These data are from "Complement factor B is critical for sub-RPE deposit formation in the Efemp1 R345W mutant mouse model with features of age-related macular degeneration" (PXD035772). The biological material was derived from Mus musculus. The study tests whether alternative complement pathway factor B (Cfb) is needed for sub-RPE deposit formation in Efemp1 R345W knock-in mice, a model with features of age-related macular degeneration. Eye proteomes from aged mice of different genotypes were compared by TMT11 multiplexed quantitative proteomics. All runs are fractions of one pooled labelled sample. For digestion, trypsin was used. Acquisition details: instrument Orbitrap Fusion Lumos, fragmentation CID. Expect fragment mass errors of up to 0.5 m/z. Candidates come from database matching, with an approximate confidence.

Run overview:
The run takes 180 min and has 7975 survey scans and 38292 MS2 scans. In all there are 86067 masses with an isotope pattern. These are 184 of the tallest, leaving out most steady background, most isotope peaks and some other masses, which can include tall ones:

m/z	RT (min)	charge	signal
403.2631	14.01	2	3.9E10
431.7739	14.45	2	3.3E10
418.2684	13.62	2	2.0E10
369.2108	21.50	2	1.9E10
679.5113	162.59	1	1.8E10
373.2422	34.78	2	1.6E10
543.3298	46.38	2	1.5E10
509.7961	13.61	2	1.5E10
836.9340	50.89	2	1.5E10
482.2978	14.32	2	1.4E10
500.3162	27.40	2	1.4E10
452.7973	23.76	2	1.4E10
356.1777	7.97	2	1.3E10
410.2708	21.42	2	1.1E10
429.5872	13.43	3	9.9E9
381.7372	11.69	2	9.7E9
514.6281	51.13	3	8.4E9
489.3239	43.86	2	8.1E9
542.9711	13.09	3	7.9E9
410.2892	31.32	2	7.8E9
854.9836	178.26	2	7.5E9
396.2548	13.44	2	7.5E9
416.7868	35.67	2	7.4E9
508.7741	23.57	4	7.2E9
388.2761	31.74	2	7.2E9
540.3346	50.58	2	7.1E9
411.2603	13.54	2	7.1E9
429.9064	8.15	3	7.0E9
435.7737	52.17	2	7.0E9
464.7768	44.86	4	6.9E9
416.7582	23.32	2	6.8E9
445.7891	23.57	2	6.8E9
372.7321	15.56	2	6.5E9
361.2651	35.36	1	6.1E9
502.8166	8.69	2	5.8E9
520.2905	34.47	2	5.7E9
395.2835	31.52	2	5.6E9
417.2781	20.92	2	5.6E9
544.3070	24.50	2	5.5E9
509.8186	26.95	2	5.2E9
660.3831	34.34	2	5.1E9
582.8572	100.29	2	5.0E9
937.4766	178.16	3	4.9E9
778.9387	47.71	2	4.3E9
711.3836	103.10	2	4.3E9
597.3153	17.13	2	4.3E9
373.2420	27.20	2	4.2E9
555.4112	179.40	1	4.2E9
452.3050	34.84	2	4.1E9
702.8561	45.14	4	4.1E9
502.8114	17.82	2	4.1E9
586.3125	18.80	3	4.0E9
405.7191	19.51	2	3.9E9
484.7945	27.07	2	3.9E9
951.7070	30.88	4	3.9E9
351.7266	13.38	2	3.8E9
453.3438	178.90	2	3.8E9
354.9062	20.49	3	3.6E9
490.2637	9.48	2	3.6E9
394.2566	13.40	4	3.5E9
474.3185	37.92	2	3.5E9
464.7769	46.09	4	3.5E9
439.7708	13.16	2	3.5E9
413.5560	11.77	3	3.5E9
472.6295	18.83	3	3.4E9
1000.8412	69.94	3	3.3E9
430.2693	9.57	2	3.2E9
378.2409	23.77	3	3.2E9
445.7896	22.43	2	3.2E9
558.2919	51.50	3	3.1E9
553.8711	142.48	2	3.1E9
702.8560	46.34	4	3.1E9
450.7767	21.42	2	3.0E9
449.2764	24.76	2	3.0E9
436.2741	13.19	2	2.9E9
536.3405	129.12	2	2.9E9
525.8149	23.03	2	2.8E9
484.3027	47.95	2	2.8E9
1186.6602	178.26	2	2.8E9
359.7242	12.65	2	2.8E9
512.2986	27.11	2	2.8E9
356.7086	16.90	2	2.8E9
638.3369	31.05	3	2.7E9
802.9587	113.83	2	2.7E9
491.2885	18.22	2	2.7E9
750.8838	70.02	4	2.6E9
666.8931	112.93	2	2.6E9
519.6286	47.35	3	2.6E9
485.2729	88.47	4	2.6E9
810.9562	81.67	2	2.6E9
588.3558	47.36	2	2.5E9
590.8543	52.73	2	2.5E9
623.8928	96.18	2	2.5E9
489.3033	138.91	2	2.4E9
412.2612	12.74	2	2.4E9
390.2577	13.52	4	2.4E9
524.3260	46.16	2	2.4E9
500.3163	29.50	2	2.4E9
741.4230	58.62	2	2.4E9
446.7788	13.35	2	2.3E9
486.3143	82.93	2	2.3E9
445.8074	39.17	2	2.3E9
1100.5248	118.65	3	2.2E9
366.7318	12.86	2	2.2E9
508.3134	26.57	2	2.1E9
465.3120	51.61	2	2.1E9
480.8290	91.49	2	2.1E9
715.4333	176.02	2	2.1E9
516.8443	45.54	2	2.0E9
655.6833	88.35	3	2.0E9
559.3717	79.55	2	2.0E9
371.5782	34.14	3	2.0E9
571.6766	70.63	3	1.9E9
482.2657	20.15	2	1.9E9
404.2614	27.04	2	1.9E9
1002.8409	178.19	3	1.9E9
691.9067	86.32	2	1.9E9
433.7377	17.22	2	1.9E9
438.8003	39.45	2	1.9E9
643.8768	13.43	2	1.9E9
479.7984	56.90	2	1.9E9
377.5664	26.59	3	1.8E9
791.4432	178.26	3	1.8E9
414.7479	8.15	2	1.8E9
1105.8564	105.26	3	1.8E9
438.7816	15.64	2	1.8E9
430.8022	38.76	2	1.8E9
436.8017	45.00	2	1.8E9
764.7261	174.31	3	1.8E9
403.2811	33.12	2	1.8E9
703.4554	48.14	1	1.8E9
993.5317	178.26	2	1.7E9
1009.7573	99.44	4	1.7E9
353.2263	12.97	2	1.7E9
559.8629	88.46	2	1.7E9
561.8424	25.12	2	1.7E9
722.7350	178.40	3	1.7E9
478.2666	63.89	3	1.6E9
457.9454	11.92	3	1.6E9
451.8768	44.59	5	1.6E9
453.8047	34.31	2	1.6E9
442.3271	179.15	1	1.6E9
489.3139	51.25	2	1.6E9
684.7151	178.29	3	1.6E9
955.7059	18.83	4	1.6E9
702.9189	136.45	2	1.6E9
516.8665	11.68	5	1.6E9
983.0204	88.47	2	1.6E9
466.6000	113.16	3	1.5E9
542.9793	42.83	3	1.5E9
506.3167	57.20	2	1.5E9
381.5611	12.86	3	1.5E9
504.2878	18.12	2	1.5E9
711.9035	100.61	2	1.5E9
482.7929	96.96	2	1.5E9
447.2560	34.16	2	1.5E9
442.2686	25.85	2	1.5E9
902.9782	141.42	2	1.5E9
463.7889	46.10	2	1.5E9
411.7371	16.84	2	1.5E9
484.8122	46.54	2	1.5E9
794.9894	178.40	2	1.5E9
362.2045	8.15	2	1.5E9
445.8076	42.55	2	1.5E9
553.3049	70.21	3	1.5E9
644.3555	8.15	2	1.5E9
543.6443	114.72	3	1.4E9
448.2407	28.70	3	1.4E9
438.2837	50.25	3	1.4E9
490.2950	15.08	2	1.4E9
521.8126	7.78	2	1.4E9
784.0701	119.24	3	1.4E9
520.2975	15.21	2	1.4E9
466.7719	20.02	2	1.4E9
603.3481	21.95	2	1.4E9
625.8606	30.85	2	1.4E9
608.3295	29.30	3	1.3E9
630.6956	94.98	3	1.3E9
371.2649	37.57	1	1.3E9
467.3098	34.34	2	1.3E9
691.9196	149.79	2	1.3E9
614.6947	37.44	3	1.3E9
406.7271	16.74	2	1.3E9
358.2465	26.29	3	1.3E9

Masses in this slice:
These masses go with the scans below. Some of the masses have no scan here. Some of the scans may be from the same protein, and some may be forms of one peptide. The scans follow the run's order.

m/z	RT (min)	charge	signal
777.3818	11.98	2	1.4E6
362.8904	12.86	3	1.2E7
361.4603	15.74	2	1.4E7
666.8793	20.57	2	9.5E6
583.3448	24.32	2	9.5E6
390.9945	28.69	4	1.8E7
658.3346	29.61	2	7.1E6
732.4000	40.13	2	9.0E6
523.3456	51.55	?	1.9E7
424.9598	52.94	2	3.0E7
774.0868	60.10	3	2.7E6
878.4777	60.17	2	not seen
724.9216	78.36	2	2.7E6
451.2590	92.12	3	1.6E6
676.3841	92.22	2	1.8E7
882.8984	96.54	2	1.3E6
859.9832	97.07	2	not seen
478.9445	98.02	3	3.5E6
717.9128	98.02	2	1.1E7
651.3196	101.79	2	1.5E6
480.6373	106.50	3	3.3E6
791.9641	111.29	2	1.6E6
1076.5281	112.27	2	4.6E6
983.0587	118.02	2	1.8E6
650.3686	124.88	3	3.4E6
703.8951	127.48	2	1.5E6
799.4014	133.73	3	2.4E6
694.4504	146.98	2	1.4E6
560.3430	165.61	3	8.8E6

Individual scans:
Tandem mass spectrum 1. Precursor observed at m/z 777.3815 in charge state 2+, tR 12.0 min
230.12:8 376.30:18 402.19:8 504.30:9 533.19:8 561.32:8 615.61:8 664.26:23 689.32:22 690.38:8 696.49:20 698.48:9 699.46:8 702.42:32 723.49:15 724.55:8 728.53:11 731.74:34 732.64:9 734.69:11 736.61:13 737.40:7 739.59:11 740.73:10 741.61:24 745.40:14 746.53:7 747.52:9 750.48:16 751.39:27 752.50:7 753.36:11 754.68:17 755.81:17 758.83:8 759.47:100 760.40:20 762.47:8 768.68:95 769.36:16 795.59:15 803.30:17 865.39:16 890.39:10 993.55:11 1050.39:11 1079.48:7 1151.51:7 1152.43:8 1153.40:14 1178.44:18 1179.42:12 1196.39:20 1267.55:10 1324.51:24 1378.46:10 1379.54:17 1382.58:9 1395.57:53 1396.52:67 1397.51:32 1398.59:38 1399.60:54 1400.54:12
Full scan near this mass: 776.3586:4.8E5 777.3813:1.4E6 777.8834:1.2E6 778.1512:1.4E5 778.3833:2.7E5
Identified fragments:
376.30: y1+ or y4++
504.30: y2+
533.19: a3+
561.32: b3+
664.26: y3+
689.32: b4+
690.38: b4+ M+1
751.39: y4+
752.50: y4+ M+1
768.68: precursor-H2O++
803.30: b5+
865.39: y5+
890.39: b6+
993.55: y6+
1050.39: b7+
1153.40: y7+
1178.44: b8+
1179.42: b8+ M+1
1267.55: y8+
Best hit: [+229.1629]-GNC[+57.0215]QNSC[+57.0215]QK[+229.1629] [99%]
From: Latent-transforming growth factor beta-binding protein 1 (Ltbp1, Q8CG19)

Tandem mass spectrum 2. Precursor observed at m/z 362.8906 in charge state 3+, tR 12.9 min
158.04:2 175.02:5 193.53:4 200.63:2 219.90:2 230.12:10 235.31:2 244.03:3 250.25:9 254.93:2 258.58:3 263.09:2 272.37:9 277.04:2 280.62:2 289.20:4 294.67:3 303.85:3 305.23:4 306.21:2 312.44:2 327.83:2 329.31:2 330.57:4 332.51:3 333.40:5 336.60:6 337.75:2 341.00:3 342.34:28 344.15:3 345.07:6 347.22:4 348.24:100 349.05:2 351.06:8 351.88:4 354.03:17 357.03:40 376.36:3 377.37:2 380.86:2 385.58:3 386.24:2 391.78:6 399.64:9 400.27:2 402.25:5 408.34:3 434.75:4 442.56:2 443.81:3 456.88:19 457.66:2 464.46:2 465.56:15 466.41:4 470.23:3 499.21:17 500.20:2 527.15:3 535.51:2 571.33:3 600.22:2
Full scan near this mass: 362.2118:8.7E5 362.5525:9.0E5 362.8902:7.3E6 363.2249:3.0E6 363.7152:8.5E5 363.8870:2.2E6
Identified fragments:
175.02: y1+
250.25: y4++
289.20: y2+
342.34: y6-H2O++
357.03: precursor-H2O+++
399.64: b5++
402.25: y3+
456.88: b6++
499.21: y4+
500.20: y4+ M+1
600.22: y5+
Best hit: [+229.1629]-RTTPLNR [99%]
From: Exportin-7 (Xpo7, Q9EPK7)

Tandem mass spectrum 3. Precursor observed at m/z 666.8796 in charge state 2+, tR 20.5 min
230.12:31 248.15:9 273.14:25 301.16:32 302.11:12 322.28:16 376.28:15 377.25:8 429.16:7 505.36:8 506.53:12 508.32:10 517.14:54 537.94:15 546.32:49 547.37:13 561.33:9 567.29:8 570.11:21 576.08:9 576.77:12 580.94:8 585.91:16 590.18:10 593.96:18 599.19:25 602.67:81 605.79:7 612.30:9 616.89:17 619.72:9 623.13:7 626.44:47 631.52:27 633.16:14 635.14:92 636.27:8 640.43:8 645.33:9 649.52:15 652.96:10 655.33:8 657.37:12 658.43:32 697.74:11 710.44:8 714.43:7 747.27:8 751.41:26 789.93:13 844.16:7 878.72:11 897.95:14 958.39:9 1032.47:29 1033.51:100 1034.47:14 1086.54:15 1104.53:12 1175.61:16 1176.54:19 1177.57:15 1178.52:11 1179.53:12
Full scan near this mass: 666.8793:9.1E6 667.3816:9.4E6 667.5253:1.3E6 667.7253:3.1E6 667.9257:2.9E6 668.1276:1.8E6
Identified fragments:
273.14: a1+
301.16: b1+
376.28: y1+
505.36: y2+
517.14: y8++
599.19: b5+
633.16: y3+
1032.47: y8+
Best hit: [+229.1629]-APGSGTQEK[+229.1629] [95%]
From: RAF proto-oncogene serine/threonine-protein kinase (Raf1, Q99N57)

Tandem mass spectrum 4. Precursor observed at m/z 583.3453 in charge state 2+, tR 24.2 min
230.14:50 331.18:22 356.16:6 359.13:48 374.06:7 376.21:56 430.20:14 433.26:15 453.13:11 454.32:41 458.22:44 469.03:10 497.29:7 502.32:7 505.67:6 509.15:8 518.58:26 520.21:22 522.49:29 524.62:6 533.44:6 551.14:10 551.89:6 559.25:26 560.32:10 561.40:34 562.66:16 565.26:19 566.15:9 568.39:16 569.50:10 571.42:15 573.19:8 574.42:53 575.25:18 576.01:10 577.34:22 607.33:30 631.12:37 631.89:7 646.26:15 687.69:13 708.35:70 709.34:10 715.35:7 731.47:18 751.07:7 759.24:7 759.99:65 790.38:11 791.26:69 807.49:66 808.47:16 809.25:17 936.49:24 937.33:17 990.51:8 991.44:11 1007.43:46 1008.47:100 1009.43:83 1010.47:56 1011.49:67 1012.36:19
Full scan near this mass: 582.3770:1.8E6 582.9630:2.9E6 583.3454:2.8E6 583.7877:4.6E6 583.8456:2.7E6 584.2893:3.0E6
Identified fragments:
331.18: a1+
359.13: b1+
376.21: y1+
430.20: a2+
433.26: y2+
458.22: b2+
502.32: y3-H2O+
520.21: y3+
559.25: b3+
560.32: b3+ M+1
574.42: precursor-H2O++
607.33: y4+
646.26: b4+
708.35: y5+
709.34: y5+ M+1
715.35: b5-H2O+
790.38: b6+
807.49: y6+
808.47: y6+ M+1
Best hit: [+229.1629]-EVTSSGK[+229.1629] [99%]
From: Protein capicua homolog (Cic, Q924A2)

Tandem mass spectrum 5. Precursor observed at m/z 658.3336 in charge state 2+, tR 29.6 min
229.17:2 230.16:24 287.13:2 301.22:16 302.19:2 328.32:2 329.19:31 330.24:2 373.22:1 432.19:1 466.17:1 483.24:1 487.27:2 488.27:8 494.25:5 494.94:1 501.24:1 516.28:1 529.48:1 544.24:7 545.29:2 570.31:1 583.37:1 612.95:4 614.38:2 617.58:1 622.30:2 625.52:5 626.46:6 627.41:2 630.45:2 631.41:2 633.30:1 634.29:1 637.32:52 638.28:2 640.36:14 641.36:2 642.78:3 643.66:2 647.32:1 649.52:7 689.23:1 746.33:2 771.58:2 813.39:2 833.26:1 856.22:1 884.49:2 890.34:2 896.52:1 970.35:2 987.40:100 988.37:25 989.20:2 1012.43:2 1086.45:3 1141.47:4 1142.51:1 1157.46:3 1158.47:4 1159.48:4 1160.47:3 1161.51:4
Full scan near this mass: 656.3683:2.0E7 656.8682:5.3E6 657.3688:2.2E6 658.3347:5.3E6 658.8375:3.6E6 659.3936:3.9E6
Identified fragments:
287.13: y2-NH3+
301.22: a1+
329.19: b1+
494.25: y10++
649.52: precursor-H2O++
746.33: y7+
890.34: y9+
987.40: y10+
988.37: y10+ M+1
1141.47: b10+
1142.51: b10+ M+1
Best hit: [+229.1629]-VPGSGPC[+57.0215]GAER [99%]
From: Protein capicua homolog (Cic, Q924A2)

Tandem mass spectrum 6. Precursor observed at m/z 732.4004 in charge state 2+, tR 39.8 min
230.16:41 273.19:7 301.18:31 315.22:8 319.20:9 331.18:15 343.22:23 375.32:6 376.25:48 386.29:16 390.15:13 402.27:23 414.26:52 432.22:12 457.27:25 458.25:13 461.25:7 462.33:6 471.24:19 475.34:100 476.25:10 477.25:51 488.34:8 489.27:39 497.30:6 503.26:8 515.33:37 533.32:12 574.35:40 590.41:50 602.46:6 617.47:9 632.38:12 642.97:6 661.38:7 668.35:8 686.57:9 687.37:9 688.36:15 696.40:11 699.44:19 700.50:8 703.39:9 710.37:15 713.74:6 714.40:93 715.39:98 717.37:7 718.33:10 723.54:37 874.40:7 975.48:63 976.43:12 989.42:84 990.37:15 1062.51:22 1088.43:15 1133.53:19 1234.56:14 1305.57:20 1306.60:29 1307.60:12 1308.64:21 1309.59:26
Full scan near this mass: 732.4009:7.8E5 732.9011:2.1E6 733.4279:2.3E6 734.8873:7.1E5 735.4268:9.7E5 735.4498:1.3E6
Identified fragments:
331.18: b1+
376.25: y1+
402.27: b2+
457.27: y2-H2O+
461.25: a3+
471.24: b3-H2O+
475.34: y2+
476.25: y2+ M+1
488.34: y6++
489.27: b3+
590.41: y3+
718.33: y4+
723.54: precursor-H2O++
874.40: b6+
975.48: y6+
976.43: y6+ M+1
989.42: b7+
990.37: b7+ M+1
1062.51: y7+
1088.43: b8+
1133.53: y8+
Best hit: [+229.1629]-TASPC[+57.0215]QDVK[+229.1629] [99%]
From: Protein Hook homolog 1 (Hook1, Q8BIL5)

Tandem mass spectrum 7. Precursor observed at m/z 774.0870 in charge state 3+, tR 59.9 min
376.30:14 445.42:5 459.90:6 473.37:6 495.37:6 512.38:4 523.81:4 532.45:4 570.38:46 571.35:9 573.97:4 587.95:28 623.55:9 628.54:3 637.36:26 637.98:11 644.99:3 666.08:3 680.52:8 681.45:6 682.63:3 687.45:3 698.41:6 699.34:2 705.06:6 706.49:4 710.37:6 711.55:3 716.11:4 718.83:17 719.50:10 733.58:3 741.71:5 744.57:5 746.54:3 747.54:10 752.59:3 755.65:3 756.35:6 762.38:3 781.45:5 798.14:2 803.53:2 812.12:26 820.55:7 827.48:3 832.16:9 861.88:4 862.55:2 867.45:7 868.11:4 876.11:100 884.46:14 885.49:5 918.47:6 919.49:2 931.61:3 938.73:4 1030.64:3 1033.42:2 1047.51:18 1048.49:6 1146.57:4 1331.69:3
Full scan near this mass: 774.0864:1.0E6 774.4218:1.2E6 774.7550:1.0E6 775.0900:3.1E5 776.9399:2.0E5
Identified fragments:
376.30: y1+
473.37: y2+
523.81: b9++
570.38: y3+
571.35: y3+ M+1
587.95: b10++
637.36: b11++
637.98: y9++
698.41: y4+
699.34: y4+ M+1
710.37: b5+
711.55: b5+ M+1
718.83: b12++
747.54: b13++
781.45: b6+
812.12: b14++
827.48: y5+
876.11: b15++
884.46: y6+
885.49: y6+ M+1
918.47: b7+
919.49: b7+ M+1
938.73: y16++
1047.51: y7+
1048.49: y7+ M+1
1146.57: y8+
1331.69: y10+
Best hit: [+229.1629]-SQPPAAHAGQVYGEQPPK[+229.1629] [99%]
From: Caskin-1 (Caskin1, Q6P9K8)

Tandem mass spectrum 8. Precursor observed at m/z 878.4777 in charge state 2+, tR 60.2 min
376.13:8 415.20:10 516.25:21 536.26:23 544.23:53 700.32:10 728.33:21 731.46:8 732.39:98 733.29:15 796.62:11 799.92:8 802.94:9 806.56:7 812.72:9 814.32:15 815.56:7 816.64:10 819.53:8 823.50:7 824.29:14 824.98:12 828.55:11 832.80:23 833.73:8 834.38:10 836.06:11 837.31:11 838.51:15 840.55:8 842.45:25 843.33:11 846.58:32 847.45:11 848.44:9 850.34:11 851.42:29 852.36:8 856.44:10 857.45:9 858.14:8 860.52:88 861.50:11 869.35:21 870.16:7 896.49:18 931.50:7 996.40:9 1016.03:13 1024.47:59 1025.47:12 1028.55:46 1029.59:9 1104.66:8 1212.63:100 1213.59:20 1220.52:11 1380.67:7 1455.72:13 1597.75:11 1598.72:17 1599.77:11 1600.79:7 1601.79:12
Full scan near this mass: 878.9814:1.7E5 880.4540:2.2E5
Identified fragments:
376.13: y1+
415.20: b3+
516.25: a4+
536.26: y2+
544.23: b4+
700.32: a6+ or y11++
728.33: b6+
732.39: y4+
733.29: y4+ M+1
842.45: y5-H2O+
843.33: y5-H2O+ M+1
860.52: y5+
861.50: y5+ M+1
869.35: precursor-H2O++
896.49: b8+
931.50: y6+
1024.47: b9+
1025.47: b9+ M+1
1028.55: y7+
1029.59: y7+ M+1
1104.66: b10-NH3+
1212.63: y9+
1213.59: y9+ M+1
1220.52: b11+
1455.72: y12+
Best hit: [+229.1629]-AGGEPSPAQPVC[+57.0215]K[+229.1629] [99%]
From: Angiomotin-like protein 1 (Amotl1, Q9D4H4)

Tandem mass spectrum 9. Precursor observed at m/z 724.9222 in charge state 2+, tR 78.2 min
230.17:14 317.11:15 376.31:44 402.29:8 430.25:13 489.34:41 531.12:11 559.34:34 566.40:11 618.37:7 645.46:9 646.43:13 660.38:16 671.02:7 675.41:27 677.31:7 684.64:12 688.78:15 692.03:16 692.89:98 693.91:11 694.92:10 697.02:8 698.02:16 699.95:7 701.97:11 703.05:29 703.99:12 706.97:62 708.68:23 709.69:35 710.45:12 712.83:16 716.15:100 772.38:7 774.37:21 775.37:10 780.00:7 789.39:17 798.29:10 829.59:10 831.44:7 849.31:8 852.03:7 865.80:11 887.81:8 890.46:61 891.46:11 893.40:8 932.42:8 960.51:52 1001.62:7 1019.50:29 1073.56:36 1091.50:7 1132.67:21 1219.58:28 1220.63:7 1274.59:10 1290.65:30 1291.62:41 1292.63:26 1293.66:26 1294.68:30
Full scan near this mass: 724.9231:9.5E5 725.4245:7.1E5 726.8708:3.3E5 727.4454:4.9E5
Identified fragments:
317.11: b1+
376.31: y1+
402.29: a2+
430.25: b2+
489.34: y2+
559.34: b3+
618.37: y3+
660.38: b4+
675.41: y4+
716.15: precursor-H2O++
772.38: y5-NH3+
774.37: b5+
775.37: b5+ M+1
789.39: y5+
831.44: b6+
890.46: y6+
891.46: y6+ M+1
960.51: b7+
1001.62: y7-H2O+
1019.50: y7+
1073.56: b8+
1132.67: y8+
Best hit: [+229.1629]-SLETNGEIK[+229.1629] [99%]
From: E3 ubiquitin-protein ligase RNF213 (Rnf213, E9Q555)

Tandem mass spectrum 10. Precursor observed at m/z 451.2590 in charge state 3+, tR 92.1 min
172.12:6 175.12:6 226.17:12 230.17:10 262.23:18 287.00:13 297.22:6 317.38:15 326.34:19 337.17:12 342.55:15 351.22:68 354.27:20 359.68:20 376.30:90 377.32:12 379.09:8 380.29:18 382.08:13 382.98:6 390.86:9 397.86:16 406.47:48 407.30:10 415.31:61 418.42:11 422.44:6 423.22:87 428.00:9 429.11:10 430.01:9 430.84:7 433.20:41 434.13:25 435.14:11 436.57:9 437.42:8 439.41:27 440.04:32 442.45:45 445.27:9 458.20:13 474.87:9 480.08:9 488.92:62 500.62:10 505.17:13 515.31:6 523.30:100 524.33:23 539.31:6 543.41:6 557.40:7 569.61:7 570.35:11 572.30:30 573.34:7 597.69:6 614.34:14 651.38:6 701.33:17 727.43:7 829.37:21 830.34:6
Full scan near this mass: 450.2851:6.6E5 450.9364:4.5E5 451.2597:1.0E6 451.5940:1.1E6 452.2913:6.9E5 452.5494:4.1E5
Identified fragments:
262.23: y2++
326.34: y3++
351.22: b4++
376.30: y1+
377.32: y1+ M+1
390.86: y4++
406.47: b5-H2O++
415.31: b5++
445.27: precursor-H2O+++
458.20: b2+
488.92: b6++
523.30: y2+
524.33: y2+ M+1
572.30: b3+
573.34: b3+ M+1
651.38: y3+
701.33: b4+
829.37: b5+
830.34: b5+ M+1
Best hit: [+229.1629]-DLNEQFK[+229.1629] [95%]
From: Cullin-1 (Cul1, Q9WTX6)

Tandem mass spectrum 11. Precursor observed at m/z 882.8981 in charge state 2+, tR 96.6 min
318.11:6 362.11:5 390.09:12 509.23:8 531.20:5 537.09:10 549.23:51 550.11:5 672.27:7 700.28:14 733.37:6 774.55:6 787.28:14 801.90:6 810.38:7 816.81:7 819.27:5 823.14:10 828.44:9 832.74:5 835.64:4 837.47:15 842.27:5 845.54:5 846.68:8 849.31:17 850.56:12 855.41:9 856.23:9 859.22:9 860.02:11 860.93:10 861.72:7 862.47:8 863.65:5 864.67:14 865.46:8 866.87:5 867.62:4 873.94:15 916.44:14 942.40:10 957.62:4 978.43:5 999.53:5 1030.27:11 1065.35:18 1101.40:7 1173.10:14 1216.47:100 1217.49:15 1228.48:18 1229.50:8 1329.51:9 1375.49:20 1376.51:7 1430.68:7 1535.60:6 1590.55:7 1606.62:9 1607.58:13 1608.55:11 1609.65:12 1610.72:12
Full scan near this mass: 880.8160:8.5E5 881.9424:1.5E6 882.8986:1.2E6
Identified fragments:
318.11: y2-NH3+
362.11: a1+
390.09: b1+
509.23: a2+
531.20: y4-H2O+
537.09: b2+
549.23: y4+
550.11: y4+ M+1
672.27: a3+
700.28: b3+
787.28: b4+
849.31: y7+
873.94: precursor-H2O++
916.44: b5+
978.43: y8+
1030.27: b6+
1065.35: y9+
1101.40: b7+
1216.47: b8+
1217.49: b8+ M+1
1228.48: y10+
1229.50: y10+ M+1
1329.51: b9+
1375.49: y11+
1376.51: y11+ M+1
1430.68: b10+
1590.55: b11+
Best hit: [+229.1629]-C[+57.0215]FYSENADLTC[+57.0215]R [99%]
From: Netrin-4 (Ntn4, Q9JI33)

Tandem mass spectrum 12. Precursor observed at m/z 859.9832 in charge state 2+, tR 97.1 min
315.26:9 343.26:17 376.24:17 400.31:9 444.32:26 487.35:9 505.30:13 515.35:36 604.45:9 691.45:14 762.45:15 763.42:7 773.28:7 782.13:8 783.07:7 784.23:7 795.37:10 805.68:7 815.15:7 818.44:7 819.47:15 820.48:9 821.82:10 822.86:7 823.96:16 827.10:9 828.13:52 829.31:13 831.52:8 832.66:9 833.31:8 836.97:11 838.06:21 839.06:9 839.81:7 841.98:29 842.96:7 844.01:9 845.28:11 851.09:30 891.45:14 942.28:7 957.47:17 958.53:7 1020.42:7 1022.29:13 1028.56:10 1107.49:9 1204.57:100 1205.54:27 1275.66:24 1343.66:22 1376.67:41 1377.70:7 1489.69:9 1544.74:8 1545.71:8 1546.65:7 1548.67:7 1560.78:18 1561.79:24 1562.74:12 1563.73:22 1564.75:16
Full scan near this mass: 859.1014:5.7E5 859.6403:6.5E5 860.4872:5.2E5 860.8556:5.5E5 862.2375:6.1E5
Identified fragments:
315.26: a1+
343.26: b1+
376.24: y1+
444.32: b2+
487.35: a3+
505.30: y2+
515.35: b3+
604.45: y3+
691.45: y4+
762.45: y5+
763.42: y5+ M+1
851.09: precursor-H2O++
891.45: y6+
957.47: b7+
958.53: b7+ M+1
1020.42: y7+
1028.56: b8+
1107.49: y8+
1204.57: y9+
1205.54: y9+ M+1
1275.66: y10+
1343.66: b11+
1376.67: y11+
1377.70: y11+ M+1
Best hit: [+229.1629]-LTAPSEEASVEK[+229.1629] [99%]
From: Protein phosphatase 1 regulatory subunit 16A (Ppp1r16a, Q923M0)

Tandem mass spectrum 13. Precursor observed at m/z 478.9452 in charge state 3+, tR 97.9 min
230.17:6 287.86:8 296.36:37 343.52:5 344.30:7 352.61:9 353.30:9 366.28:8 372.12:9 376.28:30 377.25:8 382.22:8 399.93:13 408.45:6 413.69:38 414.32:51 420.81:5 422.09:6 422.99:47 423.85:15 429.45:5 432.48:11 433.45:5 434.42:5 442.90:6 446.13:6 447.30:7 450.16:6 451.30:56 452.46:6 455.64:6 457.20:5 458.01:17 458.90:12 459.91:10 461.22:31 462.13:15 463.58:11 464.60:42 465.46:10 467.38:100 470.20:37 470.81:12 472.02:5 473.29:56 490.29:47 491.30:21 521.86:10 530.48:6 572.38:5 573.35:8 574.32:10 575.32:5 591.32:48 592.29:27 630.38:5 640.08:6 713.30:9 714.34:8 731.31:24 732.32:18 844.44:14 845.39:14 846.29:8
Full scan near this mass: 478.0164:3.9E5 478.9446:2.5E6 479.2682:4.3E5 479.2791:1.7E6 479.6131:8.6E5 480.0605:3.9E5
Identified fragments:
296.36: y3++
352.61: y4++
366.28: b5++
376.28: y1+
377.25: y1+ M+1
413.69: b6-H2O++
422.99: b6++
490.29: y2+
530.48: b8++
574.32: y3-NH3+
575.32: y3-NH3+ M+1
591.32: y3+
630.38: b4+
713.30: b5-H2O+
731.31: b5+
844.44: b6+
Best hit: [+229.1629]-DDLGTITNK[+229.1629] [99%]
From: Dystonin (Dst, Q91ZU6)

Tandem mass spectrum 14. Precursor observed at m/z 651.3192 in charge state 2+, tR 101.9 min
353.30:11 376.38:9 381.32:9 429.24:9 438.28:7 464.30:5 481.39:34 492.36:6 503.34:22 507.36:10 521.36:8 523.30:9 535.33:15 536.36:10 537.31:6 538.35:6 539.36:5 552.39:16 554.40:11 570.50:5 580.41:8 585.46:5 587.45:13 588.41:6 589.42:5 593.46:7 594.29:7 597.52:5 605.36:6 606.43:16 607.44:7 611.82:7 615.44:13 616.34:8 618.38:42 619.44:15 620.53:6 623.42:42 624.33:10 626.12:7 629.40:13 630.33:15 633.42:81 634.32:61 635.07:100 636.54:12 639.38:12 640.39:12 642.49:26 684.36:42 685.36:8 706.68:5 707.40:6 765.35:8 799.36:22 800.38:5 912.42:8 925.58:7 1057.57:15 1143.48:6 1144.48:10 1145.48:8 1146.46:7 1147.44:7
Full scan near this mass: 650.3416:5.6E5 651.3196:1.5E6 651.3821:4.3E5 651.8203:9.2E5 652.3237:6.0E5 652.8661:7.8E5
Identified fragments:
503.34: b3+
618.38: b4+
619.44: b4+ M+1
642.49: precursor-H2O++
684.36: y6+
685.36: y6+ M+1
765.35: b5+
799.36: y7+
800.38: y7+ M+1
912.42: b6+
Best hit: [+229.1629]-SADDFFTGGR [90%]
From: Sodium/iodide cotransporter (Slc5a5, Q99PN0)

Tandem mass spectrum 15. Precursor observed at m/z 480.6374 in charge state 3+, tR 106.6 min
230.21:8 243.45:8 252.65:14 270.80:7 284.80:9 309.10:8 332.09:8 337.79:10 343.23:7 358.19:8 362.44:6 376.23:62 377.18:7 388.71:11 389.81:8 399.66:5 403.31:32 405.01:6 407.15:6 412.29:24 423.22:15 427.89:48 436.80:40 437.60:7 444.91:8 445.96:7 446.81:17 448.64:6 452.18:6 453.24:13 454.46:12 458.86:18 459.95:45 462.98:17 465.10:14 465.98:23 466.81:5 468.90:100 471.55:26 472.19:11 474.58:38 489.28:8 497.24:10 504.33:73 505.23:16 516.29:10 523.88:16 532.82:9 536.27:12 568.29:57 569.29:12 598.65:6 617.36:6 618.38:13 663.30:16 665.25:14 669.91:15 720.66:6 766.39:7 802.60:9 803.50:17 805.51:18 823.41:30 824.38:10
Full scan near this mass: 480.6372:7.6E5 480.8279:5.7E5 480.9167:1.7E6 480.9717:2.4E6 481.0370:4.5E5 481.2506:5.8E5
Identified fragments:
252.65: y2++
337.79: y4++
358.19: b1+
376.23: y1+
377.18: y1+ M+1
388.71: y5++
403.31: b6-H2O++
412.29: b6++
427.89: y6-H2O++
436.80: y6++
459.95: b7-H2O++
468.90: b7++
474.58: precursor-H2O+++
504.33: y2+
505.23: y2+ M+1
523.88: b8-H2O++
532.82: b8++ or y8-H2O++
568.29: b3+
569.29: b3+ M+1
617.36: y3+
766.39: b5+
823.41: b6+
824.38: b6+ M+1
Best hit: [+229.1629]-QPLPTGLQK[+229.1629] [99%]
From: Vacuolar protein sorting-associated protein 33A (Vps33a, Q9D2N9)

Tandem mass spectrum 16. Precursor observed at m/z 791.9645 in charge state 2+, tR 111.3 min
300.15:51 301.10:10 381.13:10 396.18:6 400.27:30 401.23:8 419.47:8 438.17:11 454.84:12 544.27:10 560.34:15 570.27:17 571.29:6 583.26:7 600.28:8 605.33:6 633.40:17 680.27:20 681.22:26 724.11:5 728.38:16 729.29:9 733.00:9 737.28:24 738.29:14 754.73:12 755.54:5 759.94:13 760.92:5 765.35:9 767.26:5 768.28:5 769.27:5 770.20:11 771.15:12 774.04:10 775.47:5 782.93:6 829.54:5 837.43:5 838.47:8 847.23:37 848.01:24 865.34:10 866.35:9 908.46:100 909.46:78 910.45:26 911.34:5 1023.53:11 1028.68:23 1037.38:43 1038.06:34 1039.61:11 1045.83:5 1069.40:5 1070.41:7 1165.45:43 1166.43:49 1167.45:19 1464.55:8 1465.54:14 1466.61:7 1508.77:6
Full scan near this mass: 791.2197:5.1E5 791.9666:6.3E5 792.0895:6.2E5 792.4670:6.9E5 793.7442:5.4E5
Identified fragments: none made
Best hit: not identified

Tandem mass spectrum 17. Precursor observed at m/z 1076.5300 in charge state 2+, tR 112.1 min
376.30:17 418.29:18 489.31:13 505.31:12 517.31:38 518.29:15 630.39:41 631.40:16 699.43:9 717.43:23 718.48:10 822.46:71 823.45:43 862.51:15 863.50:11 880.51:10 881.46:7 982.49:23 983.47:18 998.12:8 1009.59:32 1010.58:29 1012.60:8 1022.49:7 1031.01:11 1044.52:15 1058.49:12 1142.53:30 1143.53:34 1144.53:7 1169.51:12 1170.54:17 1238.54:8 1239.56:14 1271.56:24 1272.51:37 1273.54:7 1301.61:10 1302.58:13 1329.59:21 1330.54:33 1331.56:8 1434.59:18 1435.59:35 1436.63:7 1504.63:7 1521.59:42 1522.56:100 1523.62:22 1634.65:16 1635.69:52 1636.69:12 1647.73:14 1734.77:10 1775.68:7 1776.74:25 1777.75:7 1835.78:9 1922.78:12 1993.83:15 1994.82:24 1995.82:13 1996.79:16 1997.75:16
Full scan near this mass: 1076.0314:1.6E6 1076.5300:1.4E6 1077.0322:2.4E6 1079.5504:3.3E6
Identified fragments: none made
Best hit: unknown

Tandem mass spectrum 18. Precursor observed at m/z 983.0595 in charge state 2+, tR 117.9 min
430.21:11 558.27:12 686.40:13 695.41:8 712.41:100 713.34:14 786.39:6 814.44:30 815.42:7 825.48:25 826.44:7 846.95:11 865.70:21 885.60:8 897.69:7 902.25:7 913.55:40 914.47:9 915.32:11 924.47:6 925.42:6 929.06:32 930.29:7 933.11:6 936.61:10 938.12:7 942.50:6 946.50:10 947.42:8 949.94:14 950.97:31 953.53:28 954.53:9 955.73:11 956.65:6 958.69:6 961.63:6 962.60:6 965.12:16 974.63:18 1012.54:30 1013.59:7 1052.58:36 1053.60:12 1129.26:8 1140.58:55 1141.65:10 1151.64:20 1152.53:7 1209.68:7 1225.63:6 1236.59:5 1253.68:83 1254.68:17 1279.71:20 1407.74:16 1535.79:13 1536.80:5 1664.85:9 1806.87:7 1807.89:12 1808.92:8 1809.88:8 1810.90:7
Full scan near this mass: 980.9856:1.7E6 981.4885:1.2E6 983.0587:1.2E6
Identified fragments:
430.21: b2+
558.27: b3+
686.40: b4+
712.41: y6+
713.34: y6+ M+1
786.39: a5+
814.44: b5+
815.42: b5+ M+1
825.48: y7+
826.44: y7+ M+1
885.60: a6+
913.55: b6+
914.47: b6+ M+1
953.53: y8+
954.53: y8+ M+1
1012.54: b7+
1013.59: b7+ M+1
1052.58: y9+
1053.60: y9+ M+1
1140.58: b8+
1141.65: b8+ M+1
1151.64: y10+
1152.53: y10+ M+1
1225.63: a9+
1236.59: b9-NH3+
1253.68: b9+
1254.68: b9+ M+1
1279.71: y11+
1407.74: y12+
1535.79: y13+
1536.80: y13+ M+1
1664.85: y14+
Best hit: [+229.1629]-AEQQQVVQIPQQALR [99%]
From: Transcription factor Sp2 (Sp2, Q9D2H6)

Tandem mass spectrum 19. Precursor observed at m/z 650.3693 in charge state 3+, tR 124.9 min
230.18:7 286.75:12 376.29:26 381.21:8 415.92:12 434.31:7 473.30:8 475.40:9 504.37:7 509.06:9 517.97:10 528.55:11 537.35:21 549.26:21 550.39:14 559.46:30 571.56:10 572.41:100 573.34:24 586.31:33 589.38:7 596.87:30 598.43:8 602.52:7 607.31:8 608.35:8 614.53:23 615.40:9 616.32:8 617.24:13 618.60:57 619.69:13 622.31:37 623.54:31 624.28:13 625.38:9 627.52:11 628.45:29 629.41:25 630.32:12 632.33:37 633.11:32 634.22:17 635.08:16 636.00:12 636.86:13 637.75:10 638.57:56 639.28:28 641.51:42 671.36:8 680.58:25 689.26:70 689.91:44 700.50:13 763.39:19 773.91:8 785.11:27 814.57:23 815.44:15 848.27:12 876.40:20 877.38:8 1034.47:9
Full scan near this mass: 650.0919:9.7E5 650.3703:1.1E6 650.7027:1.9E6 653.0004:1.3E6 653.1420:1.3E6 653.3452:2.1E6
Identified fragments:
286.75: y3++
376.29: y1+
475.40: y2+
509.06: y7++ or b7-H2O++
517.97: b7++
537.35: y8++
559.46: b8-H2O++
572.41: y3+
573.34: y3+ M+1
622.31: a3+
632.33: b3-H2O+
680.58: b10-H2O++
689.26: b10++
700.50: y4+
763.39: b4+
814.57: y5+
815.44: y5+ M+1
876.40: b5+
877.38: b5+ M+1
1034.47: b7+
Best hit: [+229.1629]-C[+57.0215]PYIIGTTNQPVK[+229.1629] [99%]
From: Neuron navigator 1 (Nav1, Q8CH77)

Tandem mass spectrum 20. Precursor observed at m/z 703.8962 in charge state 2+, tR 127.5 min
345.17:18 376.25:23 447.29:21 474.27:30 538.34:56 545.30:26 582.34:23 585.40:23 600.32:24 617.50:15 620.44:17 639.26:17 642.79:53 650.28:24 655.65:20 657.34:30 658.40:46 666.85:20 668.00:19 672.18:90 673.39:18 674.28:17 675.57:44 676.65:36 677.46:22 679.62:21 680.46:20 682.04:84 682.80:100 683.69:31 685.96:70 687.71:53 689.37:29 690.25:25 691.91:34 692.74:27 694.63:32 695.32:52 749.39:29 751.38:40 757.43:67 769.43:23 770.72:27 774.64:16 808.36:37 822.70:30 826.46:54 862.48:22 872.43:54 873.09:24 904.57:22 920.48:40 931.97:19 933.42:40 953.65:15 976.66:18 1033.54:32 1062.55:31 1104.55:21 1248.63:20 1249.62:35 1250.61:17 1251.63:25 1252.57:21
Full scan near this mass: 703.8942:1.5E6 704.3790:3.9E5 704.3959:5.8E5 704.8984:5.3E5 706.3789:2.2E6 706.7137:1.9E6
Identified fragments:
345.17: b1+
474.27: b2+
545.30: b3+
650.28: y5+
658.40: b4+
694.63: precursor-H2O++
749.39: y6+
757.43: b5+
862.48: y7+
920.48: b6+
933.42: y8+
1033.54: b7+
1062.55: y9+
1104.55: b8+
Best hit: [+229.1629]-DEAIVYLAQR [99%]
From: F-box/LRR-repeat protein 15 (Fbxl15, Q91W61)

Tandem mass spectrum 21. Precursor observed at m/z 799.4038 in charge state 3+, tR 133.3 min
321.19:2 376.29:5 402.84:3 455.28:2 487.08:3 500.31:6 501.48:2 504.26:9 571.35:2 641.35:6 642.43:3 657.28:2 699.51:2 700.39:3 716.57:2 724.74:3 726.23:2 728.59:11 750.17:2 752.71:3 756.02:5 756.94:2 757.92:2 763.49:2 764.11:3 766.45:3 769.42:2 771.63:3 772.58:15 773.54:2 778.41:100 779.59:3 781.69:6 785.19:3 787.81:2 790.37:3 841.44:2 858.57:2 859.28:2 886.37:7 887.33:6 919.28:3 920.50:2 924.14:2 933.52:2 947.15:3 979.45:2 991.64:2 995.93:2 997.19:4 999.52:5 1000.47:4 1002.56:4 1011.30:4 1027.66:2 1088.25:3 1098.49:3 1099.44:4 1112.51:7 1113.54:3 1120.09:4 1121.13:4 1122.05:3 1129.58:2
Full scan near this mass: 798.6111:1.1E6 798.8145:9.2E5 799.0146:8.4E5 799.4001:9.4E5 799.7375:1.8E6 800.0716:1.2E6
Identified fragments:
376.29: y1+
500.31: b7++
504.26: y2+
641.35: y3+
657.28: b4+
756.02: y9++
886.37: b6+
999.52: b7+
1000.47: b7+ M+1
1112.51: b8+
1113.54: b8+ M+1
Best hit: [+229.1629]-IAENNDLLW[+31.9898]M[+15.9949]DYHQK[+229.1629] [80%]
From: Bridging integrator 1 (Bin1, A0AAQ4VMS1), if the peptide is right

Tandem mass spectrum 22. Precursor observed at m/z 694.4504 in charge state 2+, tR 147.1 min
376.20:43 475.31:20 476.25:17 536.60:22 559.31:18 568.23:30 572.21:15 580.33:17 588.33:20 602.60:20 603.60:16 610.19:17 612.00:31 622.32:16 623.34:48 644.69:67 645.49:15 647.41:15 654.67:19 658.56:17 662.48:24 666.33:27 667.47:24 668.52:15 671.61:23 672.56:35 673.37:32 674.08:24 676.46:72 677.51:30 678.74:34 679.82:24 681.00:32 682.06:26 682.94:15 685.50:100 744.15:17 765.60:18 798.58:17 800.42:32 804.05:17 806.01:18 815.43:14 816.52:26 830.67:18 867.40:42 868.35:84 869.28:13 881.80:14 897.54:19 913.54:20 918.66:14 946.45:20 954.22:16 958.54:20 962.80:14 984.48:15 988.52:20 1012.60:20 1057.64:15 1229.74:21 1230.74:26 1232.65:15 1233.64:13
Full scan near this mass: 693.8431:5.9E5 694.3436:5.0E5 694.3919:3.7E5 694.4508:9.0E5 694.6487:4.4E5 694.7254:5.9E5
Identified fragments:
376.20: y1+
475.31: y2+
588.33: y3+
685.50: precursor-H2O++
800.42: b5+
913.54: b6+
1012.60: b7+
1057.64: y7+
Best hit: [+229.1629]-TLINELVK[+229.1629] [50%]; else [+229.1629]-TVQELLVK[+229.1629] [5%]
Different peptides fit this precursor.

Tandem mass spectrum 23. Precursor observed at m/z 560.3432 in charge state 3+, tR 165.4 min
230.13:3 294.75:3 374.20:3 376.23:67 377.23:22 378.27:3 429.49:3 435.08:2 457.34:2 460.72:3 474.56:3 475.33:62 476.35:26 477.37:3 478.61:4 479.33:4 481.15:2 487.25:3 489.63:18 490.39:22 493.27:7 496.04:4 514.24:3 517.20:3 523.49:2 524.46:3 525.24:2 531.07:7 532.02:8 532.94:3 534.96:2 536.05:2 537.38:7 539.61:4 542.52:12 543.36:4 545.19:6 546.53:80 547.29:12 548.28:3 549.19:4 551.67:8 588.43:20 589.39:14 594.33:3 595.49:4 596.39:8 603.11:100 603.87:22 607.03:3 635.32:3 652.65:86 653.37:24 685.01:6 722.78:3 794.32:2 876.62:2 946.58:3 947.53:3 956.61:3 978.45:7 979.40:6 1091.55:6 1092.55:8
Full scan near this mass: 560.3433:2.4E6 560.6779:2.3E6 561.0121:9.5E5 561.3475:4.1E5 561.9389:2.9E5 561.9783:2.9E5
Identified fragments:
376.23: y1+
377.23: y1+ M+1
457.34: y2-H2O+
475.33: y2+
476.35: y2+ M+1
489.63: b7++
546.53: b8++
588.43: y3+
603.11: b9++
652.65: b10++
978.45: b7+
1091.55: b8+
Best hit: [+229.1629]-TGYLEQGLLVK[+229.1629] [98%]
From: Cyclic nucleotide-gated channel alpha-1 (Cnga1, P29974)

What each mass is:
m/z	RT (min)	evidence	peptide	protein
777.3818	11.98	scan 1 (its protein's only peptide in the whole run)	[+229.1629]-GNC[+57.0215]QNSC[+57.0215]QK[+229.1629]	Ltbp1 (rests on one peptide)
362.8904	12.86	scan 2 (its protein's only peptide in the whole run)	[+229.1629]-RTTPLNR	Xpo7 (rests on one peptide)
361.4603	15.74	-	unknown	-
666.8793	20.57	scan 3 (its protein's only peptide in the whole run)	[+229.1629]-APGSGTQEK[+229.1629]	Raf1 (rests on one peptide)
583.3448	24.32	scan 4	[+229.1629]-EVTSSGK[+229.1629]	Cic
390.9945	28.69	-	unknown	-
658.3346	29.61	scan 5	[+229.1629]-VPGSGPC[+57.0215]GAER	Cic
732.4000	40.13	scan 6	[+229.1629]-TASPC[+57.0215]QDVK[+229.1629]	Hook1
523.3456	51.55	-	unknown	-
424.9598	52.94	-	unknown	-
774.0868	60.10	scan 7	[+229.1629]-SQPPAAHAGQVYGEQPPK[+229.1629]	Caskin1
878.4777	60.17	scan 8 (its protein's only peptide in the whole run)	[+229.1629]-AGGEPSPAQPVC[+57.0215]K[+229.1629]	Amotl1 (rests on one peptide)
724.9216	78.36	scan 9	[+229.1629]-SLETNGEIK[+229.1629]	Rnf213
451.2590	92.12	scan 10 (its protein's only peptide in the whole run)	[+229.1629]-DLNEQFK[+229.1629]	Cul1 (rests on one peptide)
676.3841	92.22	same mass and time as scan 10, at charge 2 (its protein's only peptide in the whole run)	[+229.1629]-DLNEQFK[+229.1629]	Cul1 (rests on one peptide)
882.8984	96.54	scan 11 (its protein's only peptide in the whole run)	[+229.1629]-C[+57.0215]FYSENADLTC[+57.0215]R	Ntn4 (rests on one peptide)
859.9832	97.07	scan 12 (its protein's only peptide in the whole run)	[+229.1629]-LTAPSEEASVEK[+229.1629]	Ppp1r16a (rests on one peptide)
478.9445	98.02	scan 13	[+229.1629]-DDLGTITNK[+229.1629]	Dst
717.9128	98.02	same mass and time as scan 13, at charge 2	[+229.1629]-DDLGTITNK[+229.1629]	Dst
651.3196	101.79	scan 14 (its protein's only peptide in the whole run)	[+229.1629]-SADDFFTGGR	Slc5a5 (rests on one peptide)
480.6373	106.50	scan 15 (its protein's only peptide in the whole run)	[+229.1629]-QPLPTGLQK[+229.1629]	Vps33a (rests on one peptide)
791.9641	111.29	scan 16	unknown	-
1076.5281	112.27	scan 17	unknown	-
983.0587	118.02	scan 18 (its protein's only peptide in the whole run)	[+229.1629]-AEQQQVVQIPQQALR	Sp2 (rests on one peptide)
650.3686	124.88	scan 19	[+229.1629]-C[+57.0215]PYIIGTTNQPVK[+229.1629]	Nav1
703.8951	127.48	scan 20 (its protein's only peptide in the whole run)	[+229.1629]-DEAIVYLAQR	Fbxl15 (rests on one peptide)
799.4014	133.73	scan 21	[+229.1629]-IAENNDLLW[+31.9898]M[+15.9949]DYHQK[+229.1629] (uncertain)	Bin1, if the peptide is right
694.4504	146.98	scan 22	[+229.1629]-TLINELVK[+229.1629] (uncertain)	-
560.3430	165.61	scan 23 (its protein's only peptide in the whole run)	[+229.1629]-TGYLEQGLLVK[+229.1629]	Cnga1 (rests on one peptide)

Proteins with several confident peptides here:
- Scans 4 and 5: 2 peptides of Protein capicua homolog (Cic, Q924A2). These scans cover residues 1237-1247 and 2226-2232 of its 2510 residues.